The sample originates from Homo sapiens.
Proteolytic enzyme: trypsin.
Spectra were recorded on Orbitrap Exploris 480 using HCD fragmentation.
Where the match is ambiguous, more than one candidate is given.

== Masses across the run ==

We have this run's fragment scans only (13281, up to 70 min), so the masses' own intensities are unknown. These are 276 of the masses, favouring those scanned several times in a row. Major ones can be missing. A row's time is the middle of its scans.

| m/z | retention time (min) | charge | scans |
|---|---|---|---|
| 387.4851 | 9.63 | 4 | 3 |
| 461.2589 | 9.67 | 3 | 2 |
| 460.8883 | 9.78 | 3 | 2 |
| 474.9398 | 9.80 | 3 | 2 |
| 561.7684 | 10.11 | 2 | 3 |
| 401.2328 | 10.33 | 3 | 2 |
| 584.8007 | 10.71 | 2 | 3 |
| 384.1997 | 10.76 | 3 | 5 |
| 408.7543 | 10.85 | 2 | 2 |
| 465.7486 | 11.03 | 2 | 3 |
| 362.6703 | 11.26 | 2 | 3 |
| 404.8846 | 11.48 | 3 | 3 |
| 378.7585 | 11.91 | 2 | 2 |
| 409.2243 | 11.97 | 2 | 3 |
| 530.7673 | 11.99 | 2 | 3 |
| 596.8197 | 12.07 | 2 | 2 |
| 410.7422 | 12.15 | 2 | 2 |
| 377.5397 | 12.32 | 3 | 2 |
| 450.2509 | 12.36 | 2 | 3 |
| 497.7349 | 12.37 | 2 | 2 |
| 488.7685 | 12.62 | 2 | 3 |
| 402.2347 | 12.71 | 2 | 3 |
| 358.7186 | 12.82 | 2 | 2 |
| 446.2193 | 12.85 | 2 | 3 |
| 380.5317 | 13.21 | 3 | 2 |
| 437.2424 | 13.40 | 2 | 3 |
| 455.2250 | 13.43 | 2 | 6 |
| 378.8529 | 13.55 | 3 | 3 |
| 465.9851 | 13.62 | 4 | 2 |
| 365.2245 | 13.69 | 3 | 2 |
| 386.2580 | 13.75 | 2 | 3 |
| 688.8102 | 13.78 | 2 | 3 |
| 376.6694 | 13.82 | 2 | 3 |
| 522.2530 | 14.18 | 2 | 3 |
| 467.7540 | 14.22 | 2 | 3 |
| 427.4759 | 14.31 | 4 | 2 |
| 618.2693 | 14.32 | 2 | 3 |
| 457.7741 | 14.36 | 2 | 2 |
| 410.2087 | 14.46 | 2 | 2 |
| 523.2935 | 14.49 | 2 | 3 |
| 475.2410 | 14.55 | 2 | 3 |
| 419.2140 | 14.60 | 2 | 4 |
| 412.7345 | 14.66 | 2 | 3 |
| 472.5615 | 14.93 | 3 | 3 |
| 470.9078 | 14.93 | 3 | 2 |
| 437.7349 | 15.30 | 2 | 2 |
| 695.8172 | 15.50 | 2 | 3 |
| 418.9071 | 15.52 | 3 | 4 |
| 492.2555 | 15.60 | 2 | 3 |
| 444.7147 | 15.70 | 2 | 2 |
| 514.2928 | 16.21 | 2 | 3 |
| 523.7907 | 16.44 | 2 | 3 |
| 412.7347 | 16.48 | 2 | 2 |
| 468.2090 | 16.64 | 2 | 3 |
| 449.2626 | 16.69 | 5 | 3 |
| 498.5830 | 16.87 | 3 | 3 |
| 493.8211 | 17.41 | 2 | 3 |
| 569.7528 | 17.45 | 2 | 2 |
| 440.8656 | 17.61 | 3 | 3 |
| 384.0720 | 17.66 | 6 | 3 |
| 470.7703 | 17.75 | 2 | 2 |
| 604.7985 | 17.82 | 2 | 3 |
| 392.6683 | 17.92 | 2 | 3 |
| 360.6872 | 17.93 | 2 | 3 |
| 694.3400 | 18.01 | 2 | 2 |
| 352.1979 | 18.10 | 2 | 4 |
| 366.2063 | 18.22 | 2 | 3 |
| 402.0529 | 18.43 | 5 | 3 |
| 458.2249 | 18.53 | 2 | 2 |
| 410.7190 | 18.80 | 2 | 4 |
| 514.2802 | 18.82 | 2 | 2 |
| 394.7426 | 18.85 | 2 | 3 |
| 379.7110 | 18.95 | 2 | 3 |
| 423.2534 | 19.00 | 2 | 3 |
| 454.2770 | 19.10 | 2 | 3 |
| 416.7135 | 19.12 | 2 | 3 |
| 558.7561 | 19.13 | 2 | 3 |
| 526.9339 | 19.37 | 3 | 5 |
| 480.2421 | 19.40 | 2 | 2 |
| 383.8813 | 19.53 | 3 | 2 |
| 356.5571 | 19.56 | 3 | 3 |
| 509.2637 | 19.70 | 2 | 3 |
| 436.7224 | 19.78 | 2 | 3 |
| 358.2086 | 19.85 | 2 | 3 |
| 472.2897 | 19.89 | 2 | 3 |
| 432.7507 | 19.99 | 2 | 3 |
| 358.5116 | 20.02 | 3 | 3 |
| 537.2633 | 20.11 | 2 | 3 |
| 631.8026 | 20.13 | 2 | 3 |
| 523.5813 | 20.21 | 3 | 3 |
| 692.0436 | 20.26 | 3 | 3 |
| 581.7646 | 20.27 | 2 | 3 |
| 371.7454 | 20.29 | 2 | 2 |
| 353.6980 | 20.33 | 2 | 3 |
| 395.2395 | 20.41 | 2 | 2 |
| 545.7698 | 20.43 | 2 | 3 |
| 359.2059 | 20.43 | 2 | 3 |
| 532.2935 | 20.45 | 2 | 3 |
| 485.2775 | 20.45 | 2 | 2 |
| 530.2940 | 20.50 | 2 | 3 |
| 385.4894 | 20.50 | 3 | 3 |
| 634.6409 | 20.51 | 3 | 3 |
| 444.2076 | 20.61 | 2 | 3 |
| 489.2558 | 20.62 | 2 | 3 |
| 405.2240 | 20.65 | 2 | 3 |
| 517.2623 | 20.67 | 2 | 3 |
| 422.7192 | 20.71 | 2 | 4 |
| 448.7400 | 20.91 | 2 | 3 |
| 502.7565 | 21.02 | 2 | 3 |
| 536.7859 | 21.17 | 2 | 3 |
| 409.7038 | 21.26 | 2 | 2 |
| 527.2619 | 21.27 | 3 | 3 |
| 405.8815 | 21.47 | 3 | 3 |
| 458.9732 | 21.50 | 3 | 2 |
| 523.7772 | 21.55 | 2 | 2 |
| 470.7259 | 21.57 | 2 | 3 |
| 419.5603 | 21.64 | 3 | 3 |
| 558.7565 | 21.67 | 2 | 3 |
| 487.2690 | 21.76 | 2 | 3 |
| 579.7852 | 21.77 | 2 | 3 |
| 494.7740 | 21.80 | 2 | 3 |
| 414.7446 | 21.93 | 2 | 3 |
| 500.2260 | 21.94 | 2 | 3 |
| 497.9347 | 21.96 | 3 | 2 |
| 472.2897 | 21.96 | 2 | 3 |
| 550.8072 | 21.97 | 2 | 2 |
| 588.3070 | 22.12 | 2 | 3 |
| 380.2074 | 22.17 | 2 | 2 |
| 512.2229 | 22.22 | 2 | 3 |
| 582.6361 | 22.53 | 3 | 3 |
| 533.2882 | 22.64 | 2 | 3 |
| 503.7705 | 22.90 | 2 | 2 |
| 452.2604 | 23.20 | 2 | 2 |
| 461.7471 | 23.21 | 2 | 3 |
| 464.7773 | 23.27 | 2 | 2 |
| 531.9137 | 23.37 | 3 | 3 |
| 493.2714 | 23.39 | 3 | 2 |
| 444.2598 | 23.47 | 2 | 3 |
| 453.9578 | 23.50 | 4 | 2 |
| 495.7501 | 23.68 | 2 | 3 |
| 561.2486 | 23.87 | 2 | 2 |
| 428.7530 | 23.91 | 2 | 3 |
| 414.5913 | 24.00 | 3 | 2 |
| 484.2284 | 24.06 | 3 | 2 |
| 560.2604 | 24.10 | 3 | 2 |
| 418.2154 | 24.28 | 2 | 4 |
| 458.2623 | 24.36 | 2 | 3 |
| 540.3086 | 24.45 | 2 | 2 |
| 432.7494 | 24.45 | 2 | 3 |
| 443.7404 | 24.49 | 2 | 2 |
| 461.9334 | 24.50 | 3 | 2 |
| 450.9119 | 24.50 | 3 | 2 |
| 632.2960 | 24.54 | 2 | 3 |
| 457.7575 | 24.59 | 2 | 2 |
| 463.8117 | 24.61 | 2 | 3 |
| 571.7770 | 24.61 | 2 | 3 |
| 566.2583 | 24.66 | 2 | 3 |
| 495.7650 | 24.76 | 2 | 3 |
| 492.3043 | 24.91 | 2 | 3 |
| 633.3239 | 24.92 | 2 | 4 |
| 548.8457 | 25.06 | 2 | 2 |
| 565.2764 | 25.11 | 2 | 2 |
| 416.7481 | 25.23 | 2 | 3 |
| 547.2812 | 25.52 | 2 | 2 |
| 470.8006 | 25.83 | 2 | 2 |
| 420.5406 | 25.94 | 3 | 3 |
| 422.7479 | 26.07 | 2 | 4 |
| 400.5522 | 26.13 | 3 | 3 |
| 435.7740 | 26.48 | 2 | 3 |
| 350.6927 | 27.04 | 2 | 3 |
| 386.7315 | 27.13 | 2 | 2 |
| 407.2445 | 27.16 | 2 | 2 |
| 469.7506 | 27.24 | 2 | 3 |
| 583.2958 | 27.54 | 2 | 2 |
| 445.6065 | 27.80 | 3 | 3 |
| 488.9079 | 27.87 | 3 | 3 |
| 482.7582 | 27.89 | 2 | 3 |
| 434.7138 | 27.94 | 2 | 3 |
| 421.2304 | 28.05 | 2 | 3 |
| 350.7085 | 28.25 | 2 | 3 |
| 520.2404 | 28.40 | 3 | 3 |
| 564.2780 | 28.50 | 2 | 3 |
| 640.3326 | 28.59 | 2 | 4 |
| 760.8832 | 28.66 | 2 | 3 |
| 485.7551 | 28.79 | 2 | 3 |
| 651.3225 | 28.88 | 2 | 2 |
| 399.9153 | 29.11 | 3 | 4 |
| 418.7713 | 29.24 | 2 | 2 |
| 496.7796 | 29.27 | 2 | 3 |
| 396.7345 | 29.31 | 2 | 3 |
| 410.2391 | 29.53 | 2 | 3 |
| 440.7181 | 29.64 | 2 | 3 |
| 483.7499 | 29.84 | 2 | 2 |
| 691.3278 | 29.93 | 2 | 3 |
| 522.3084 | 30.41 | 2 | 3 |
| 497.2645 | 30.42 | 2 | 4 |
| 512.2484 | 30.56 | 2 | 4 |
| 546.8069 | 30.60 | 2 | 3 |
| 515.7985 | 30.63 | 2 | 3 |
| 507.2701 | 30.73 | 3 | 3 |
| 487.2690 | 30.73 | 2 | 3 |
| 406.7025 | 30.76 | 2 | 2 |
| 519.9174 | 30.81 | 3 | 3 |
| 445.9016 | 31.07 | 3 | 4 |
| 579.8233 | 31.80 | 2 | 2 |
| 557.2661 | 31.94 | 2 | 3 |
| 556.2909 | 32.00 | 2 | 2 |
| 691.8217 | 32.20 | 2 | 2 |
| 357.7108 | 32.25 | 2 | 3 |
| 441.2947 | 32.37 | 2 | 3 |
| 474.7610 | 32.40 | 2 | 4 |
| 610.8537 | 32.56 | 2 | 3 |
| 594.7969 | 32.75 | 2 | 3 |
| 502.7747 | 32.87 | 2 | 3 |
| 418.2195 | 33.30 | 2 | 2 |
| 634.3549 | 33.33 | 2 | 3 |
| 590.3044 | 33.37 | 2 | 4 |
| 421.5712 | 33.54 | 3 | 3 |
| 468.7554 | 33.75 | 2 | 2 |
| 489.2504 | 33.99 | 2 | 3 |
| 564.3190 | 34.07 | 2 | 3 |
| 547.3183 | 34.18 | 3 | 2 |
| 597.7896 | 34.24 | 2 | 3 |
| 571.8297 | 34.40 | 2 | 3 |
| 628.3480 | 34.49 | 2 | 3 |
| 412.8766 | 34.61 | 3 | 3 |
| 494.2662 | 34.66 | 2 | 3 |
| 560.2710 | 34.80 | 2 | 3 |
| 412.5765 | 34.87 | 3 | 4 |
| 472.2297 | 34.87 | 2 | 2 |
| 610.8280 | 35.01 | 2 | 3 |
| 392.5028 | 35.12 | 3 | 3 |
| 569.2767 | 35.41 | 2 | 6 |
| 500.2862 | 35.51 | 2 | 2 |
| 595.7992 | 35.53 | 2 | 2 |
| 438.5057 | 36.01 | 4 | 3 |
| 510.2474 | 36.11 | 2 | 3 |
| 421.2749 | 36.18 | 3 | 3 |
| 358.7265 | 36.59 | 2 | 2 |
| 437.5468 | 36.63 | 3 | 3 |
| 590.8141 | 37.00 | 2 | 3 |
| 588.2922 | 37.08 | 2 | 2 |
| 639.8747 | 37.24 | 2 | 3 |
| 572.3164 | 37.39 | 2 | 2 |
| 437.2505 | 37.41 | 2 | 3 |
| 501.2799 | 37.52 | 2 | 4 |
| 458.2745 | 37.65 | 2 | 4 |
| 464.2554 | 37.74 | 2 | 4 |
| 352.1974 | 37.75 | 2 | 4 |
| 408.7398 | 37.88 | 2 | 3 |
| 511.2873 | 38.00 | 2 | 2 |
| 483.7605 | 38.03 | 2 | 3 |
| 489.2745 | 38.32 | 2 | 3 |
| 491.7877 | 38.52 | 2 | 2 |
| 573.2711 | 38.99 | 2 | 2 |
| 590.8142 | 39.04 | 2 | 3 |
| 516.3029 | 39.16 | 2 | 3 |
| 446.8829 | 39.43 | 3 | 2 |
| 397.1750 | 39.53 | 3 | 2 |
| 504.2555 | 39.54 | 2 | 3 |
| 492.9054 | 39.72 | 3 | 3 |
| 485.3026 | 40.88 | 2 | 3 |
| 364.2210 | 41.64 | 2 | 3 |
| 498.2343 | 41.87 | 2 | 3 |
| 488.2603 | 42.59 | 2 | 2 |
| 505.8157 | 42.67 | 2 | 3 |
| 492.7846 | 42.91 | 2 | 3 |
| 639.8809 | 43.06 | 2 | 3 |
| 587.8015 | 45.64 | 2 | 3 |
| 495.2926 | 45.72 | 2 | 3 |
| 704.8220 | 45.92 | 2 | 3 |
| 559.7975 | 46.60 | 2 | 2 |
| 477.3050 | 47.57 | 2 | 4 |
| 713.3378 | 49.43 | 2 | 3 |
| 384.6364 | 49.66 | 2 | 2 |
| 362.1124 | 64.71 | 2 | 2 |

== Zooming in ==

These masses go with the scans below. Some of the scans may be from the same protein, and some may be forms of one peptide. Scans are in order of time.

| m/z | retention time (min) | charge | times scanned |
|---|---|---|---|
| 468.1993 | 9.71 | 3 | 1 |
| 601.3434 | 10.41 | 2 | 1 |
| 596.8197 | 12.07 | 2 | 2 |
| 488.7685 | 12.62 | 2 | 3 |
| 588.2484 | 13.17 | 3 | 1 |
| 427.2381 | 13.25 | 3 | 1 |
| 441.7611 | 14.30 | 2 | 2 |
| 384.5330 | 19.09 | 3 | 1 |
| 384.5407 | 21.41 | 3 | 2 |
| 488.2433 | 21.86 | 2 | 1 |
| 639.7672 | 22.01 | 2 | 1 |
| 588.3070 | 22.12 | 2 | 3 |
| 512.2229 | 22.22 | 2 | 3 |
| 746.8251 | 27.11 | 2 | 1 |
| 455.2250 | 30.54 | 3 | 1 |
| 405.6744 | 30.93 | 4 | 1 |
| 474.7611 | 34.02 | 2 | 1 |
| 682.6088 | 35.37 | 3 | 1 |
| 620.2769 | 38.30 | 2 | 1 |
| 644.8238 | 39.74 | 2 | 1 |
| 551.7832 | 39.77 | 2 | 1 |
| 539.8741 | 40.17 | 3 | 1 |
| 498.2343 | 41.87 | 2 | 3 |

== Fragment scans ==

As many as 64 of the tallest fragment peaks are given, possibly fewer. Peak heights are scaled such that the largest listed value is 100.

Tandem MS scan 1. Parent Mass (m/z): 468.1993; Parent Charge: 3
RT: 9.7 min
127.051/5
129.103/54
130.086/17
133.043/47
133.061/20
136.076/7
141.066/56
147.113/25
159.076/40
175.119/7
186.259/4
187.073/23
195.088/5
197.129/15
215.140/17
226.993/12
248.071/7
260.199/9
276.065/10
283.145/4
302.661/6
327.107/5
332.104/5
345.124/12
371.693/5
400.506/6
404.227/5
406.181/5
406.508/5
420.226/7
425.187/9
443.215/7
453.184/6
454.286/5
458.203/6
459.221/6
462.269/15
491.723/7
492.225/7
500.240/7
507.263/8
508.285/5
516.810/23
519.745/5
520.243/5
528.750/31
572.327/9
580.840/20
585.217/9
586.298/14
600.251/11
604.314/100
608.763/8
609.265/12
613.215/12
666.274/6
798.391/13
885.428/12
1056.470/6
Sequences that fit:
1) ADC[Carbamidomethyl]GNSGHPSC[Carbamidomethyl]LK	99%
Assigned peaks: 129.103 -> y1-H2O+, 130.086 -> y1-NH3+, 133.043 -> imm(C(cam)), 147.113 -> y1+, 159.076 -> a2+, 187.073 -> b2+, 195.088 -> internal GH, 248.071 -> internal SC[Carbamidomethyl], 260.199 -> y2+, 276.065 -> internal DC[Carbamidomethyl], 302.661 -> y5++, 332.104 -> internal C[Carbamidomethyl]GN, 345.124 -> internal PSC[Carbamidomethyl], 406.181 -> y11+++, 420.226 -> y3+, 443.215 -> y8++, 491.723 -> y9-NH3++, 492.225 -> y9-NH3++ 13C, 500.240 -> y9++, 507.263 -> y4+, 519.745 -> y10-H2O++, 520.243 -> y10-NH3++, 528.750 -> y10++, 586.298 -> y5-H2O+, 600.251 -> y11-NH3++, 604.314 -> y5+, 608.763 -> y11++, 609.265 -> y11++ 13C, 666.274 -> y12++, 798.391 -> y7+, 885.428 -> y8+, 1056.470 -> y10+

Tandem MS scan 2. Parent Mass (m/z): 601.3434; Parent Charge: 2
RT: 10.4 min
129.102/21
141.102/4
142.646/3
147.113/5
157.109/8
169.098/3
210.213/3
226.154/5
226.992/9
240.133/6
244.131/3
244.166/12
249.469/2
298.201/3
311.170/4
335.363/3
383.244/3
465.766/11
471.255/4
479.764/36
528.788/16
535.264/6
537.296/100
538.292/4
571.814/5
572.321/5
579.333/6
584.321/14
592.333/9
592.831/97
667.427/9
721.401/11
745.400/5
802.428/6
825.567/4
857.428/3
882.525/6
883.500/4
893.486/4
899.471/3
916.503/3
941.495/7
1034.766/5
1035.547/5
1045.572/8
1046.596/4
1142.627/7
Sequences that fit:
1) RYTNPIGRPK	99%
Assigned peaks: 129.102 -> y1-H2O+, 147.113 -> y1+, 226.154 -> y2-H2O+, 244.166 -> y2+, 383.244 -> y3-NH3+, 471.255 -> b8-NH3++, 479.764 -> b8++, 535.264 -> b4+, 592.333 -> precursor-H2O++, 592.831 -> precursor-NH3++, 667.427 -> y6+, 745.400 -> b6+, 802.428 -> b7+, 882.525 -> y8+, 941.495 -> b8-NH3+, 1045.572 -> y9+

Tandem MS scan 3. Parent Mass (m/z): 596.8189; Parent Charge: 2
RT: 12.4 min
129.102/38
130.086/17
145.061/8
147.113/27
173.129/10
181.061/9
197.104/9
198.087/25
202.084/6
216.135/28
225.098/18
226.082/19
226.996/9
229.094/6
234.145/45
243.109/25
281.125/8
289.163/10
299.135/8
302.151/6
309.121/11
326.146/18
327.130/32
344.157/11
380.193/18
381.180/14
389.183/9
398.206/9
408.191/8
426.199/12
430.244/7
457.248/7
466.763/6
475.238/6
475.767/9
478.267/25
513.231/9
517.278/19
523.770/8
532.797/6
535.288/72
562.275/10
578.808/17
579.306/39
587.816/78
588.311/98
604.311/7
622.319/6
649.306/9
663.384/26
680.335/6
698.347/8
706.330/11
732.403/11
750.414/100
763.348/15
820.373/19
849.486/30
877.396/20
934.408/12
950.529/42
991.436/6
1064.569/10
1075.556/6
Sequences that fit:
1) QNTVSKGPFSK	99%
Assigned peaks: 129.102 -> y1-H2O+, 130.086 -> y1-NH3+, 147.113 -> y1+, 216.135 -> y2-H2O+, 225.098 -> b2-H2O+, 226.082 -> b2-NH3+, 234.145 -> y2+, 243.109 -> b2+, 302.151 -> internal GPF, 326.146 -> b3-H2O+, 327.130 -> b3-NH3+, 344.157 -> b3+, 389.183 -> internal GPFS, 398.206 -> b8-NH3++, 426.199 -> b4-NH3+, 430.244 -> internal KGPF, 466.763 -> y9-H2O++, 475.767 -> y9++, 478.267 -> y4+, 513.231 -> b5-NH3+, 517.278 -> y5-H2O+, 523.770 -> b10++, 532.797 -> y10++, 535.288 -> y5+, 587.816 -> precursor-H2O++, 588.311 -> precursor-NH3++, 663.384 -> y6+, 698.347 -> b7-NH3+, 732.403 -> y7-H2O+, 750.414 -> y7+, 849.486 -> y8+, 950.529 -> y9+, 1064.569 -> y10+
Probably mixed in: SGGGGGGGGSSWGGR, 2+, precursor 596.76. Ions: 145.061 -> b2+, 202.084 -> b3+, 289.163 -> y3+, 475.238 -> y4+, 562.275 -> y5+, 649.306 -> y6+, 706.330 -> y7+, 763.348 -> y8+, 820.373 -> y9+, 877.396 -> y10+, 934.408 -> y11+, 991.436 -> y12+

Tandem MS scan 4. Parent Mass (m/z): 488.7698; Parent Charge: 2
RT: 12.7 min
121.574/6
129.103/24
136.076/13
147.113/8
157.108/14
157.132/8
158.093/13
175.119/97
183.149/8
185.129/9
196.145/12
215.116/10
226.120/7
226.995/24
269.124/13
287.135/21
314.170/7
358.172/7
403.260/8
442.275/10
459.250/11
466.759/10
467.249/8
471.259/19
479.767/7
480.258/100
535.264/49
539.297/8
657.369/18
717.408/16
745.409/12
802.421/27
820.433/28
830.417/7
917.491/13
Compared with scan 2, the neutral mass is about 225.15 Da lighter. Shared peaks include that scan's b4+ and b7+. Shifted by that mass: that scan's y6+ to 442.275 (y4+ here), y8+ to 657.369 (y6+ here), y9+ to 820.433 (y7+ here).
Sequences that fit:
1) RYTNPIGR	99%
Assigned peaks: 136.076 -> imm(Y), 157.108 -> y1-H2O+, 158.093 -> y1-NH3+, 175.119 -> y1+, 215.116 -> y2-NH3+, 442.275 -> y4+, 479.767 -> precursor-H2O++, 480.258 -> precursor-NH3++, 535.264 -> b4+, 539.297 -> y5-NH3+, 657.369 -> y6+, 802.421 -> b7+, 820.433 -> y7+

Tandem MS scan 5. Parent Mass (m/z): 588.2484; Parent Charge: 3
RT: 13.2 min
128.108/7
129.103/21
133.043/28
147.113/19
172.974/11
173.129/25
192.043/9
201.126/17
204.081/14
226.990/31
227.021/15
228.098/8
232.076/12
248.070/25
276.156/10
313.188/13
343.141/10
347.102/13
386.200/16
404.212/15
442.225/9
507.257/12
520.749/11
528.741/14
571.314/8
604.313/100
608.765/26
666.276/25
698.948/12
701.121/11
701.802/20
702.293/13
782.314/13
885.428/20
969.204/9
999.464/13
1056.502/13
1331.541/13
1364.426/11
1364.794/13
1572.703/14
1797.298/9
Compared with scan 1, this peptide measures about 360.15 Da heavier. Recurring here: scan 1's y1+, y4+, y5+, y8+, y10++, y11++ and y12++.
Sequences that fit:
1) ISC[Carbamidomethyl]ADC[Carbamidomethyl]GNSGHPSC[Carbamidomethyl]LK	99%
Assigned peaks: 129.103 -> y1-H2O+, 133.043 -> imm(C(cam)), 147.113 -> y1+, 173.129 -> a2+, 201.126 -> b2+, 204.081 -> internal C[Carbamidomethyl]A-CO, 232.076 -> internal C[Carbamidomethyl]A, 248.070 -> internal SC[Carbamidomethyl], 343.141 -> b3-H2O+, 347.102 -> internal C[Carbamidomethyl]AD, 507.257 -> y4+, 528.741 -> y10++, 604.313 -> y5+, 608.765 -> y11++, 666.276 -> y12++, 701.802 -> y13++, 885.428 -> y8+, 999.464 -> y9+, 1056.502 -> y10+, 1331.541 -> y12+

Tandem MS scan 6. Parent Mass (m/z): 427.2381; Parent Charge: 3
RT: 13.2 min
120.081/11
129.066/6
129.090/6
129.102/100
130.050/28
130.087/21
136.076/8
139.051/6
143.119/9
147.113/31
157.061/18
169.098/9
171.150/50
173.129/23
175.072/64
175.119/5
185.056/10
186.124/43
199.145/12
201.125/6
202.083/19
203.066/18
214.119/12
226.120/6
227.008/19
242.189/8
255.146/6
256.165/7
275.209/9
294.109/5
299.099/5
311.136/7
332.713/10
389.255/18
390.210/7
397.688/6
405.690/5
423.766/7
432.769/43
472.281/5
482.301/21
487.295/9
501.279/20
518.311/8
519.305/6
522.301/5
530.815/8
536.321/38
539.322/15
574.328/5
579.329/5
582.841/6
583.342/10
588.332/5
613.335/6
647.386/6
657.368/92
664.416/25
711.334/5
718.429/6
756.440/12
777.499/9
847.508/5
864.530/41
Sequences that fit:
1) DSNVSLKFNKK	99%
Assigned peaks: 120.081 -> imm(F), 129.102 -> y1-H2O+, 130.087 -> y1-NH3+, 147.113 -> y1+, 173.129 -> internal SL-CO, 175.072 -> a2+, 185.056 -> b2-H2O+, 186.124 -> internal NV-CO, 201.125 -> internal SL, 202.083 -> internal SN, 203.066 -> b2+, 214.119 -> internal NV, 242.189 -> internal LK, 275.209 -> y2+, 299.099 -> b3-H2O+, 332.713 -> y5++, 389.255 -> y3+, 423.766 -> y7-H2O++, 432.769 -> y7++, 482.301 -> y8++, 518.311 -> y4-H2O+, 530.815 -> y9-NH3++, 536.321 -> y4+, 539.322 -> y9++, 574.328 -> y10-NH3++, 582.841 -> y10++, 647.386 -> y5-NH3+, 664.416 -> y5+, 777.499 -> y6+, 847.508 -> y7-NH3+, 864.530 -> y7+

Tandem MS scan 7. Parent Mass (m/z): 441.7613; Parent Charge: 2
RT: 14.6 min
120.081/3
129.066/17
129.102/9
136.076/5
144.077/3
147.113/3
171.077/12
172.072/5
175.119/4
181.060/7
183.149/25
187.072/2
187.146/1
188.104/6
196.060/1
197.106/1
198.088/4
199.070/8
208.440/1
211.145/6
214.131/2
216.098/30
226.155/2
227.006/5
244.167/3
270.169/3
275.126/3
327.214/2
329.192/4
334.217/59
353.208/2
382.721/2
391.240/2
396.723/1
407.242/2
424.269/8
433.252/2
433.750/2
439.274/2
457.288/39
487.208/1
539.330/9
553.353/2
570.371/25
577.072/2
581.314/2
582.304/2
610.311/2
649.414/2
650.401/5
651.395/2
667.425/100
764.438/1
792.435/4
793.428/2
Compared with scan 2, the neutral mass is about 319.16 Da lighter. The peaks in common include scan 2's y1+, y2+ and y6+. Shifted by that mass: scan 2's b4+ to 216.098 (b2+ here).
Sequences that fit:
1) TNPIGRPK	99%
Assigned peaks: 129.102 -> y1-H2O+, 147.113 -> y1+, 183.149 -> internal PI-CO, 188.104 -> a2+, 198.088 -> b2-H2O+, 199.070 -> b2-NH3+, 211.145 -> internal PI, 214.131 -> internal GR, 216.098 -> b2+, 226.155 -> y2-H2O+, 244.167 -> y2+, 327.214 -> internal IGR, 334.217 -> y6++, 382.721 -> y7-NH3++, 391.240 -> y7++, 424.269 -> internal PIGR, 433.252 -> precursor-NH3++, 457.288 -> y4+, 570.371 -> y5+, 650.401 -> y6-NH3+, 667.425 -> y6+, 764.438 -> y7-NH3+

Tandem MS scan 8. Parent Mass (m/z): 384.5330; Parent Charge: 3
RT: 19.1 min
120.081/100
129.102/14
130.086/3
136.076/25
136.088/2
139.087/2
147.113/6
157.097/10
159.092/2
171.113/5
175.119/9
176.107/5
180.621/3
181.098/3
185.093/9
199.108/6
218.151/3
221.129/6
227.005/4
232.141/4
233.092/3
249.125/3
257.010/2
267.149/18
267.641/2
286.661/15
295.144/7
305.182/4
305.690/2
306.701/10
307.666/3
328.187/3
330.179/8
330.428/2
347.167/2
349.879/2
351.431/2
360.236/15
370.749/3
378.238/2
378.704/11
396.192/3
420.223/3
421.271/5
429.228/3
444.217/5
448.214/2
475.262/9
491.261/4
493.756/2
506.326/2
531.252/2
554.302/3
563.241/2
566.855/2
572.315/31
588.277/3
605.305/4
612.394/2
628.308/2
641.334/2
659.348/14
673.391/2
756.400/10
Sequences that fit:
1) FFTPSPDGRK	99%
Assigned peaks: 120.081 -> imm(F), 129.102 -> y1-H2O+, 130.086 -> y1-NH3+, 147.113 -> y1+, 157.097 -> internal PS-CO, 171.113 -> internal TP-CO, 180.621 -> y3++, 181.098 -> internal TP-H2O, 185.093 -> internal PS, 199.108 -> internal TP, 221.129 -> internal FT-CO, 249.125 -> internal FT, 267.149 -> a2+, 286.661 -> y5++, 295.144 -> b2+, 330.179 -> y6++, 360.236 -> y3+, 378.704 -> y7++, 396.192 -> b3+, 420.223 -> y8-H2O++, 429.228 -> y8++, 475.262 -> y4+, 493.756 -> y9-H2O++, 554.302 -> y5-H2O+, 572.315 -> y5+, 641.334 -> y6-H2O+, 659.348 -> y6+, 756.400 -> y7+

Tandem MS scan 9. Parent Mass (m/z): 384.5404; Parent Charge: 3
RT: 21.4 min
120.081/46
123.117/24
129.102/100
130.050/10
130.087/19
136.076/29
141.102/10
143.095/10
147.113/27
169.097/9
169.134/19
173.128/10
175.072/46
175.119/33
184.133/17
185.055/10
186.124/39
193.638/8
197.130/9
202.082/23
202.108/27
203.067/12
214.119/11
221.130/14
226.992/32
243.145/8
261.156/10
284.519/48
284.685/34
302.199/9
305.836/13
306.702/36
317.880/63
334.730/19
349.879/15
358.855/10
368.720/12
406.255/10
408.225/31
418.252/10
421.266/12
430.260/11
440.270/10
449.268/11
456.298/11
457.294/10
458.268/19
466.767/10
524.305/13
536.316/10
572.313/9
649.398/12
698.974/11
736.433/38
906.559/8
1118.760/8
Relative to scan 6, the neutral mass is about 128.09 Da lighter. Shared peaks include scan 6's b2+ and y1+. Shifted by that mass: that scan's y3+ to 261.156 (y2+ here), y4+ to 408.225 (y3+ here), y5+ to 536.316 (y4+ here), y6+ to 649.398 (y5+ here), y7+ to 736.433 (y6+ here).
Sequences that fit:
1) DSNVSLKFNK	99%
Assigned peaks: 120.081 -> imm(F), 129.102 -> y1-H2O+, 130.087 -> y1-NH3+, 147.113 -> y1+, 175.072 -> a2+, 185.055 -> b2-H2O+, 203.067 -> b2+, 243.145 -> y2-H2O+, 261.156 -> y2+, 368.720 -> y6++, 408.225 -> y3+, 418.252 -> y7++, 466.767 -> y8-NH3++, 536.316 -> y4+, 649.398 -> y5+, 736.433 -> y6+

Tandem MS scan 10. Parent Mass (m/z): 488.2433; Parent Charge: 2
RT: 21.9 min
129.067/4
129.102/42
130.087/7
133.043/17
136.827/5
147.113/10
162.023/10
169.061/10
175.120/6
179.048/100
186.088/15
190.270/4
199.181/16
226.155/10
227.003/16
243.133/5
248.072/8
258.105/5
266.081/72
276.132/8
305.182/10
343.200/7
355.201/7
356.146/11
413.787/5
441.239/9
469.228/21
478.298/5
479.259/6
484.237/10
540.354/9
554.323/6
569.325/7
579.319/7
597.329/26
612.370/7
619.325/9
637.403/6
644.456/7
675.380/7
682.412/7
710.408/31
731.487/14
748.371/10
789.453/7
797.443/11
Sequences that fit:
1) KPEELISC[Carbamidomethyl]	50%
2) KPEELLSC[Carbamidomethyl]	50%
Leucine and isoleucine cannot be told apart here.
Assigned peaks under the best match: 133.043 -> imm(C(cam)), 179.048 -> y1+, 226.155 -> b2+, 243.133 -> internal EL, 248.072 -> y2-H2O+, 266.081 -> y2+, 355.201 -> b3+, 356.146 -> internal PEE, 469.228 -> internal PEEL, 484.237 -> b4+, 579.319 -> b5-H2O+, 597.329 -> b5+, 682.412 -> a6+, 710.408 -> b6+, 797.443 -> b7+

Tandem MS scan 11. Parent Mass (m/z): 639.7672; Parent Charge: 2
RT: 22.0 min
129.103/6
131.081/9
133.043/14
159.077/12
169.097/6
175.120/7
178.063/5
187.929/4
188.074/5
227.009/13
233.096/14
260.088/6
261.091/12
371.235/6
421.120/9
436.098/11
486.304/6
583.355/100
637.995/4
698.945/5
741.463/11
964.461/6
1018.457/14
Sequences that fit:
1) MEC[Carbamidomethyl]C[Carbamidomethyl]DPPLTR	99%
Assigned peaks: 133.043 -> imm(C(cam)), 175.120 -> y1+, 233.096 -> a2+, 261.091 -> b2+, 371.235 -> y3-H2O+, 421.120 -> b3+, 436.098 -> internal C[Carbamidomethyl]C[Carbamidomethyl]D, 486.304 -> y4+, 583.355 -> y5+, 1018.457 -> y8+

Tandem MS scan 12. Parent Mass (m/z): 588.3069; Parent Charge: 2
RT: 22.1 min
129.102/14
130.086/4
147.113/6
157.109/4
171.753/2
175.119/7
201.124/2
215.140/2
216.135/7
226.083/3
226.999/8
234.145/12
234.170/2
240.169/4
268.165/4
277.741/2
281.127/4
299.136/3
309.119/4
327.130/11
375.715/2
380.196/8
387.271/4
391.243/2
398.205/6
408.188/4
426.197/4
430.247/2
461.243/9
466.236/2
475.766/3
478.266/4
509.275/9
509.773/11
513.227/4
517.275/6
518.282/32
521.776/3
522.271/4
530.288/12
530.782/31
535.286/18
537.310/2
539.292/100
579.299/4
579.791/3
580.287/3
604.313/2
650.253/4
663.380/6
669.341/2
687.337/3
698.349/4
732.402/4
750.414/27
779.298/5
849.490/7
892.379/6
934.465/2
Compared with scan 3, this peptide measures about 17.02 Da lighter. The peaks in common include that scan's y1+, y2+, y4+, y5+, y6+, y7+, y8+ and y9++. Moved by the same mass: that scan's b2+ to 226.083, b3+ to 327.130.
Sequences that fit:
1) [Gln->pyro-Glu]-QNTVSKGPFSK	99%
Assigned peaks: 129.102 -> y1-H2O+, 130.086 -> y1-NH3+, 147.113 -> y1+, 216.135 -> y2-H2O+, 226.083 -> b2+, 234.145 -> y2+, 299.136 -> a3+, 309.119 -> b3-H2O+, 327.130 -> b3+, 375.715 -> y7++, 398.205 -> b8++, 408.188 -> b4-H2O+, 426.197 -> b4+, 430.247 -> internal KGPF, 461.243 -> y4-NH3+, 475.766 -> y9++, 478.266 -> y4+, 513.227 -> b5+, 517.275 -> y5-H2O+, 535.286 -> y5+, 579.299 -> precursor-H2O++, 579.791 -> precursor-NH3++, 580.287 -> precursor-NH3++ 13C, 663.380 -> y6+, 698.349 -> b7+, 732.402 -> y7-H2O+, 750.414 -> y7+, 849.490 -> y8+

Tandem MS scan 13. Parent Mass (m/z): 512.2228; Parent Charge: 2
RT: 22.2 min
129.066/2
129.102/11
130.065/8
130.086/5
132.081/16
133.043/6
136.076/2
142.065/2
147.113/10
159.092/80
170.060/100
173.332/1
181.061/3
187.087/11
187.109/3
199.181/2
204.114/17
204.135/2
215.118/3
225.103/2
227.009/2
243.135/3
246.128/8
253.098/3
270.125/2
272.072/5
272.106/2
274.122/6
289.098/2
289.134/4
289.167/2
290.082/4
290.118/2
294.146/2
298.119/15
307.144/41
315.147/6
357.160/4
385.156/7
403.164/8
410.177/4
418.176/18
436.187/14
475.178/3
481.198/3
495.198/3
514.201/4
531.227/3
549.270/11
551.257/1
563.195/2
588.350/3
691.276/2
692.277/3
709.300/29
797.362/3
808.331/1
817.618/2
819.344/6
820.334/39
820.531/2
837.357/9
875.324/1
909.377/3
Sequences that fit:
1) WQC[Carbamidomethyl]IEC[Carbamidomethyl]K	99%
Assigned peaks: 129.102 -> y1-H2O+, 130.086 -> y1-NH3+, 133.043 -> imm(C(cam)), 147.113 -> y1+, 159.092 -> imm(W), 243.135 -> internal IE, 246.128 -> internal C[Carbamidomethyl]I-CO, 272.072 -> internal EC[Carbamidomethyl]-H2O, 274.122 -> internal C[Carbamidomethyl]I, 289.098 -> internal QC[Carbamidomethyl], 289.134 -> y2-H2O+, 290.082 -> internal EC[Carbamidomethyl], 290.118 -> y2-NH3+, 298.119 -> b2-NH3+, 307.144 -> y2+, 315.147 -> b2+, 385.156 -> internal C[Carbamidomethyl]IE-H2O, 403.164 -> internal C[Carbamidomethyl]IE, 410.177 -> y6-H2O++, 418.176 -> y3-H2O+, 436.187 -> y3+, 475.178 -> b3+, 531.227 -> internal QC[Carbamidomethyl]IE, 549.270 -> y4+, 563.195 -> internal C[Carbamidomethyl]IEC[Carbamidomethyl], 692.277 -> y5-NH3+, 709.300 -> y5+, 819.344 -> y6-H2O+, 820.334 -> y6-NH3+, 837.357 -> y6+

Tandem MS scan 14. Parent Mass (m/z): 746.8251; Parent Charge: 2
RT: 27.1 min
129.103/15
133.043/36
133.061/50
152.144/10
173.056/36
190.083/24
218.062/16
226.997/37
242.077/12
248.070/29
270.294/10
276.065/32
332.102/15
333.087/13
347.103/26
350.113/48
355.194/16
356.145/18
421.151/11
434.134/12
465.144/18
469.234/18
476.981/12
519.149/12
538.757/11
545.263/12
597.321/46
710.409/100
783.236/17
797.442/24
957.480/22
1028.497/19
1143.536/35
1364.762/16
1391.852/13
Sequences that fit:
1) KPEELISC[Carbamidomethyl]ADC[Carbamidomethyl]GN	99%
Assigned peaks: 133.043 -> imm(C(cam)), 133.061 -> y1+, 173.056 -> y2-NH3+, 190.083 -> y2+, 248.070 -> internal SC[Carbamidomethyl], 276.065 -> internal DC[Carbamidomethyl], 332.102 -> y3-H2O+, 333.087 -> y3-NH3+, 347.103 -> internal C[Carbamidomethyl]AD, 350.113 -> y3+, 355.194 -> b3+, 356.145 -> internal PEE, 434.134 -> internal SC[Carbamidomethyl]AD, 465.144 -> y4+, 519.149 -> y5-NH3+, 597.321 -> b5+, 710.409 -> b6+, 783.236 -> y7+, 797.442 -> b7+, 957.480 -> b8+, 1028.497 -> b9+, 1143.536 -> b10+

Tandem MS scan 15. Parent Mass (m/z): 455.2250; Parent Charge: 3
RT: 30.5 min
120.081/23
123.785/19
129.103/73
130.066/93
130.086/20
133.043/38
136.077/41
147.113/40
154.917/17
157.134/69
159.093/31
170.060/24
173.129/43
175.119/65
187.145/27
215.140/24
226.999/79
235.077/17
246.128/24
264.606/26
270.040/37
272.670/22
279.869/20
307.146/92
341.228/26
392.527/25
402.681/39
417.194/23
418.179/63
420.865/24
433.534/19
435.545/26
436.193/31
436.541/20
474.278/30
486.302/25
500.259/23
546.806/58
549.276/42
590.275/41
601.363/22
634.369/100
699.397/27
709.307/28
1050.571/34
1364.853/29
Relative to scan 13, this peptide measures about 340.22 Da heavier. Recurring here: scan 13's y1+, y2+, y3+, y4+ and y5+.
Sequences that fit:
1) ALRWQC[Carbamidomethyl]IEC[Carbamidomethyl]K	99%
Assigned peaks: 129.103 -> y1-H2O+, 130.086 -> y1-NH3+, 133.043 -> imm(C(cam)), 147.113 -> y1+, 157.134 -> a2+, 159.093 -> imm(W), 307.146 -> y2+, 341.228 -> b3+, 418.179 -> y3-H2O+, 436.193 -> y3+, 549.276 -> y4+, 590.275 -> y8++, 709.307 -> y5+

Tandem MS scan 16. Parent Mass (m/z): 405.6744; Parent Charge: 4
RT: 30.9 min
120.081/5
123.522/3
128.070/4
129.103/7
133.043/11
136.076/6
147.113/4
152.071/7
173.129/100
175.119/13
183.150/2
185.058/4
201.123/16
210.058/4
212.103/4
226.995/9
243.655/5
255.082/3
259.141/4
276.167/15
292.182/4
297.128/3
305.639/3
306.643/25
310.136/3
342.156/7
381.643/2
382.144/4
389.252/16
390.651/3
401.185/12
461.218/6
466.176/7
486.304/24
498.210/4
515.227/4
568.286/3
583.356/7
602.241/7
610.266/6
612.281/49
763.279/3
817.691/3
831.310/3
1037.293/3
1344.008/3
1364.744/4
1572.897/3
Relative to scan 11, this peptide measures about 341.15 Da heavier. The peaks in common include that scan's y1+, y4+ and y5+. Shifted by that mass: that scan's b2+ to 602.241 (b5+ here).
Sequences that fit:
1) GFHMEC[Carbamidomethyl]C[Carbamidomethyl]DPPLTR	99%
Assigned peaks: 120.081 -> imm(F), 133.043 -> imm(C(cam)), 175.119 -> y1+, 243.655 -> y4++, 259.141 -> y2-NH3+, 276.167 -> y2+, 292.182 -> y5++, 342.156 -> b3+, 381.643 -> b6++, 389.252 -> y3+, 486.304 -> y4+, 583.356 -> y5+, 602.241 -> b5+

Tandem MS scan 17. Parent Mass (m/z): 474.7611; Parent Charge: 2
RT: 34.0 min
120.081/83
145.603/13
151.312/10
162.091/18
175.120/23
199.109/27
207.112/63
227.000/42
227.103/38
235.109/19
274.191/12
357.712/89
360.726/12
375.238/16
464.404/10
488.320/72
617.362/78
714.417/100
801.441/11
Sequences that fit:
1) FSPELTVR	99%
Assigned peaks: 120.081 -> imm(F), 175.120 -> y1+, 199.109 -> internal PE-CO, 207.112 -> a2+, 227.103 -> internal PE, 235.109 -> b2+, 274.191 -> y2+, 357.712 -> y6++, 375.238 -> y3+, 488.320 -> y4+, 617.362 -> y5+, 714.417 -> y6+, 801.441 -> y7+

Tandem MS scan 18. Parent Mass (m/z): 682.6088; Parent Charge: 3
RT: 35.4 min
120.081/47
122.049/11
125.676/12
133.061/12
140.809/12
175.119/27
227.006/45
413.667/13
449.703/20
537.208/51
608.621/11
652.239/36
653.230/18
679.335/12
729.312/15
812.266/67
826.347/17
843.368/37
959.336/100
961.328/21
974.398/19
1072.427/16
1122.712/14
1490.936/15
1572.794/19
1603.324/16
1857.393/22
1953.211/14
Sequences that fit:
1) DQGKNADNMLFC[Carbamidomethyl]DSC[Carbamidomethyl]DR	99%
Assigned peaks: 120.081 -> imm(F), 175.119 -> y1+, 413.667 -> b8-NH3++, 537.208 -> y4+, 652.239 -> y5+, 729.312 -> b7+, 812.266 -> y6+, 826.347 -> b8-NH3+, 843.368 -> b8+, 959.336 -> y7+, 974.398 -> b9+, 1072.427 -> y8+

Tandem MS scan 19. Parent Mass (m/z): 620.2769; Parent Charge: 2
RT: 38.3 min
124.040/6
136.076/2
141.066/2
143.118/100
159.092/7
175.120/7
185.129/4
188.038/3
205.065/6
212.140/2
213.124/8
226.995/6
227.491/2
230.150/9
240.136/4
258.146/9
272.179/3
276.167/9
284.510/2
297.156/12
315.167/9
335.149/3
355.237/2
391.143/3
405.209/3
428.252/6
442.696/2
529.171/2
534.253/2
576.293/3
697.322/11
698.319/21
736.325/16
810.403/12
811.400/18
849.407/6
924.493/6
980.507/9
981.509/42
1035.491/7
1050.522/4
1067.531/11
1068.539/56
Sequences that fit:
1) GM[Oxidation]WIC[Carbamidomethyl]QIC[Carbamidomethyl]R	90%
Assigned peaks: 141.066 -> b2-CH4SO+, 159.092 -> imm(W), 175.120 -> y1+, 205.065 -> b2+, 335.149 -> y2+, 391.143 -> b3+, 576.293 -> y4+, 736.325 -> y5+, 849.407 -> y6+, 1035.491 -> y7+

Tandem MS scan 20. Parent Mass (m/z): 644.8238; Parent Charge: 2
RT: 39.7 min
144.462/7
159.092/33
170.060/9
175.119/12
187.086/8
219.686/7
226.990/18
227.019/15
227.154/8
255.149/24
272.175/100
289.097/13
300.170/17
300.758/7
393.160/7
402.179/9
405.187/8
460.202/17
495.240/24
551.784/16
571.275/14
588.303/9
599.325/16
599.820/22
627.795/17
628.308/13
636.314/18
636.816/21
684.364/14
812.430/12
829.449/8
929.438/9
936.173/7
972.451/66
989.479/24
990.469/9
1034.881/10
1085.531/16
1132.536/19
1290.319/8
Sequences that fit:
1) WIC[Carbamidomethyl]QIC[Carbamidomethyl]RPR	99%
Assigned peaks: 159.092 -> imm(W), 175.119 -> y1+, 255.149 -> y2-NH3+, 272.175 -> y2+, 289.097 -> internal C[Carbamidomethyl]Q, 300.170 -> b2+, 402.179 -> internal IC[Carbamidomethyl]Q, 460.202 -> b3+, 495.240 -> y7++, 551.784 -> y8++, 571.275 -> y4-NH3+, 588.303 -> y4+, 636.314 -> precursor-NH3++, 636.816 -> precursor-NH3++ 13C, 684.364 -> y5-NH3+, 812.430 -> y6-NH3+, 829.449 -> y6+, 972.451 -> y7-NH3+, 989.479 -> y7+, 1085.531 -> y8-NH3+

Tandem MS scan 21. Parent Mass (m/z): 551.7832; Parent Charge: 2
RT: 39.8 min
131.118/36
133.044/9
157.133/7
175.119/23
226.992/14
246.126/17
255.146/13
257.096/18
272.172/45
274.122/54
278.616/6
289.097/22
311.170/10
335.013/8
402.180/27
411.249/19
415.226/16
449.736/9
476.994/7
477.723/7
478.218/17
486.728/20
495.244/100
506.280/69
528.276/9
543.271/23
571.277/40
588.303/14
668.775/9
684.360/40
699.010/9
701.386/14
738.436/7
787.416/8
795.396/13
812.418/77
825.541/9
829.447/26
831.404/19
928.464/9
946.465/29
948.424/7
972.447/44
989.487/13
Against scan 20, this peptide measures about 186.08 Da lighter. Recurring here: scan 20's y1+, y2+, y4+, y6+, y7+ and y7++. Shifted by that mass: that scan's b3+ to 274.122 (b2+ here).
Sequences that fit:
1) IC[Carbamidomethyl]QIC[Carbamidomethyl]RPR	99%
Assigned peaks: 133.044 -> imm(C(cam)), 175.119 -> y1+, 246.126 -> a2+, 255.146 -> y2-NH3+, 272.172 -> y2+, 274.122 -> b2+, 289.097 -> internal C[Carbamidomethyl]Q, 402.180 -> b3+, 411.249 -> y3-NH3+, 415.226 -> y6++, 486.728 -> y7-NH3++, 495.244 -> y7++, 543.271 -> precursor-NH3++, 571.277 -> y4-NH3+, 588.303 -> y4+, 684.360 -> y5-NH3+, 701.386 -> y5+, 812.418 -> y6-NH3+, 829.447 -> y6+, 831.404 -> b6+, 928.464 -> b7+, 972.447 -> y7-NH3+, 989.487 -> y7+

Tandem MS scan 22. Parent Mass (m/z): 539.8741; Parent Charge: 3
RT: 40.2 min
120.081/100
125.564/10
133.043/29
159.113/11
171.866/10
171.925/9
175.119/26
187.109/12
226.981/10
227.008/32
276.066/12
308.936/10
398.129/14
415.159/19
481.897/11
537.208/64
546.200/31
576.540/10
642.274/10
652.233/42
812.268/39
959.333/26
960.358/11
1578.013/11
Relative to scan 18, this peptide measures about 428.20 Da lighter. Shared peaks include that scan's y1+, y4+, y5+, y6+ and y7+. Shifted by that mass: scan 18's b8+ to 415.159 (b4+ here), b9+ to 546.200 (b5+ here).
Sequences that fit:
1) NADNMLFC[Carbamidomethyl]DSC[Carbamidomethyl]DR	99%
Assigned peaks: 120.081 -> imm(F), 133.043 -> imm(C(cam)), 175.119 -> y1+, 276.066 -> internal C[Carbamidomethyl]D, 398.129 -> b4-NH3+, 415.159 -> b4+, 537.208 -> y4+, 546.200 -> b5+, 652.233 -> y5+, 812.268 -> y6+, 959.333 -> y7+

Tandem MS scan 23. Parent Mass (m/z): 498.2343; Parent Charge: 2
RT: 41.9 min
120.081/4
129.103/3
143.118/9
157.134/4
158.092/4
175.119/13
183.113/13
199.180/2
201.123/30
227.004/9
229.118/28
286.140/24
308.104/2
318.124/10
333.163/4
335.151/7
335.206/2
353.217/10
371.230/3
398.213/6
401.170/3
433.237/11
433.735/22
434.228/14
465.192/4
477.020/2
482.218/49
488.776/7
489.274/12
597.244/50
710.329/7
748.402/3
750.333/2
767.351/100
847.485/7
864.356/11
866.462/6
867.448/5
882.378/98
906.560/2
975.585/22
Sequences that fit:
1) IDGLDFC[Carbamidomethyl]R	99%
Assigned peaks: 120.081 -> imm(F), 158.092 -> y1-NH3+, 175.119 -> y1+, 201.123 -> a2+, 229.118 -> b2+, 286.140 -> b3+, 308.104 -> internal FC[Carbamidomethyl], 318.124 -> y2-NH3+, 335.151 -> y2+, 401.170 -> internal DGLD, 465.192 -> y3-NH3+, 482.218 -> y3+, 597.244 -> y4+, 710.329 -> y5+, 767.351 -> y6+, 882.378 -> y7+

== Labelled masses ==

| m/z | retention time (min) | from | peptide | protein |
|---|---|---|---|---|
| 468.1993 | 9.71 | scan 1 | ADC[Carbamidomethyl]GNSGHPSC[Carbamidomethyl]LK | KAT6A |
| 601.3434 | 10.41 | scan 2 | RYTNPIGRPK | KAT6A |
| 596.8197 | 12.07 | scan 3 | QNTVSKGPFSK | KAT6A |
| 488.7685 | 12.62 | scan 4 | RYTNPIGR | KAT6A |
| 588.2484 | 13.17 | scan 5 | ISC[Carbamidomethyl]ADC[Carbamidomethyl]GNSGHPSC[Carbamidomethyl]LK | KAT6A |
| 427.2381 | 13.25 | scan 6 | DSNVSLKFNKK | KAT6A |
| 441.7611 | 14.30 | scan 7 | TNPIGRPK | KAT6A |
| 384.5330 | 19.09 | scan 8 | FFTPSPDGRK | KAT6A |
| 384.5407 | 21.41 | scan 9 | DSNVSLKFNK | KAT6A |
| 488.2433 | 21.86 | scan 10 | KPEELISC[Carbamidomethyl] (I or L uncertain) | KAT6A (or a close relative) |
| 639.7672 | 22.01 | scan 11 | MEC[Carbamidomethyl]C[Carbamidomethyl]DPPLTR | KAT6A |
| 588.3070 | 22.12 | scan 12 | [Gln->pyro-Glu]-QNTVSKGPFSK | KAT6A |
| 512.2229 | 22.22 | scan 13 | WQC[Carbamidomethyl]IEC[Carbamidomethyl]K | KAT6A (or a close relative) |
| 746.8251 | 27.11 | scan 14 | KPEELISC[Carbamidomethyl]ADC[Carbamidomethyl]GN | KAT6A |
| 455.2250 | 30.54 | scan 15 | ALRWQC[Carbamidomethyl]IEC[Carbamidomethyl]K | KAT6A (or a close relative) |
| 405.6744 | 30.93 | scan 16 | GFHMEC[Carbamidomethyl]C[Carbamidomethyl]DPPLTR | KAT6A |
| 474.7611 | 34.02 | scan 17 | FSPELTVR | KAT6A |
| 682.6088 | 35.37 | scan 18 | DQGKNADNMLFC[Carbamidomethyl]DSC[Carbamidomethyl]DR | KAT6A |
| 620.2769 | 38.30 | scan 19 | GM[Oxidation]WIC[Carbamidomethyl]QIC[Carbamidomethyl]R | KAT6A |
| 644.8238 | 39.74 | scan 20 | WIC[Carbamidomethyl]QIC[Carbamidomethyl]RPR | KAT6A |
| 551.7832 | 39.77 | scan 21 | IC[Carbamidomethyl]QIC[Carbamidomethyl]RPR | KAT6A |
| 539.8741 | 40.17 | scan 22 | NADNMLFC[Carbamidomethyl]DSC[Carbamidomethyl]DR | KAT6A (or a close relative) |
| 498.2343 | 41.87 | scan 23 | IDGLDFC[Carbamidomethyl]R | KAT6A |

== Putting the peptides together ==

- Scans 1, 2, 3, 4, 5, 6, 7, 8, 9, 10, 11, 12, 13, 14, 15, 16, 17, 18, 19, 20, 21, 22 and 23: 22 peptides of Histone acetyltransferase KAT6A (KAT6A, Q92794). These scans cover residues 223-251, 254-263, 270-299, 303-313, 330-339, 345-355, 387-405 and 416-425 of its 2004 residues. 4 of the peptides could also come from a close relative.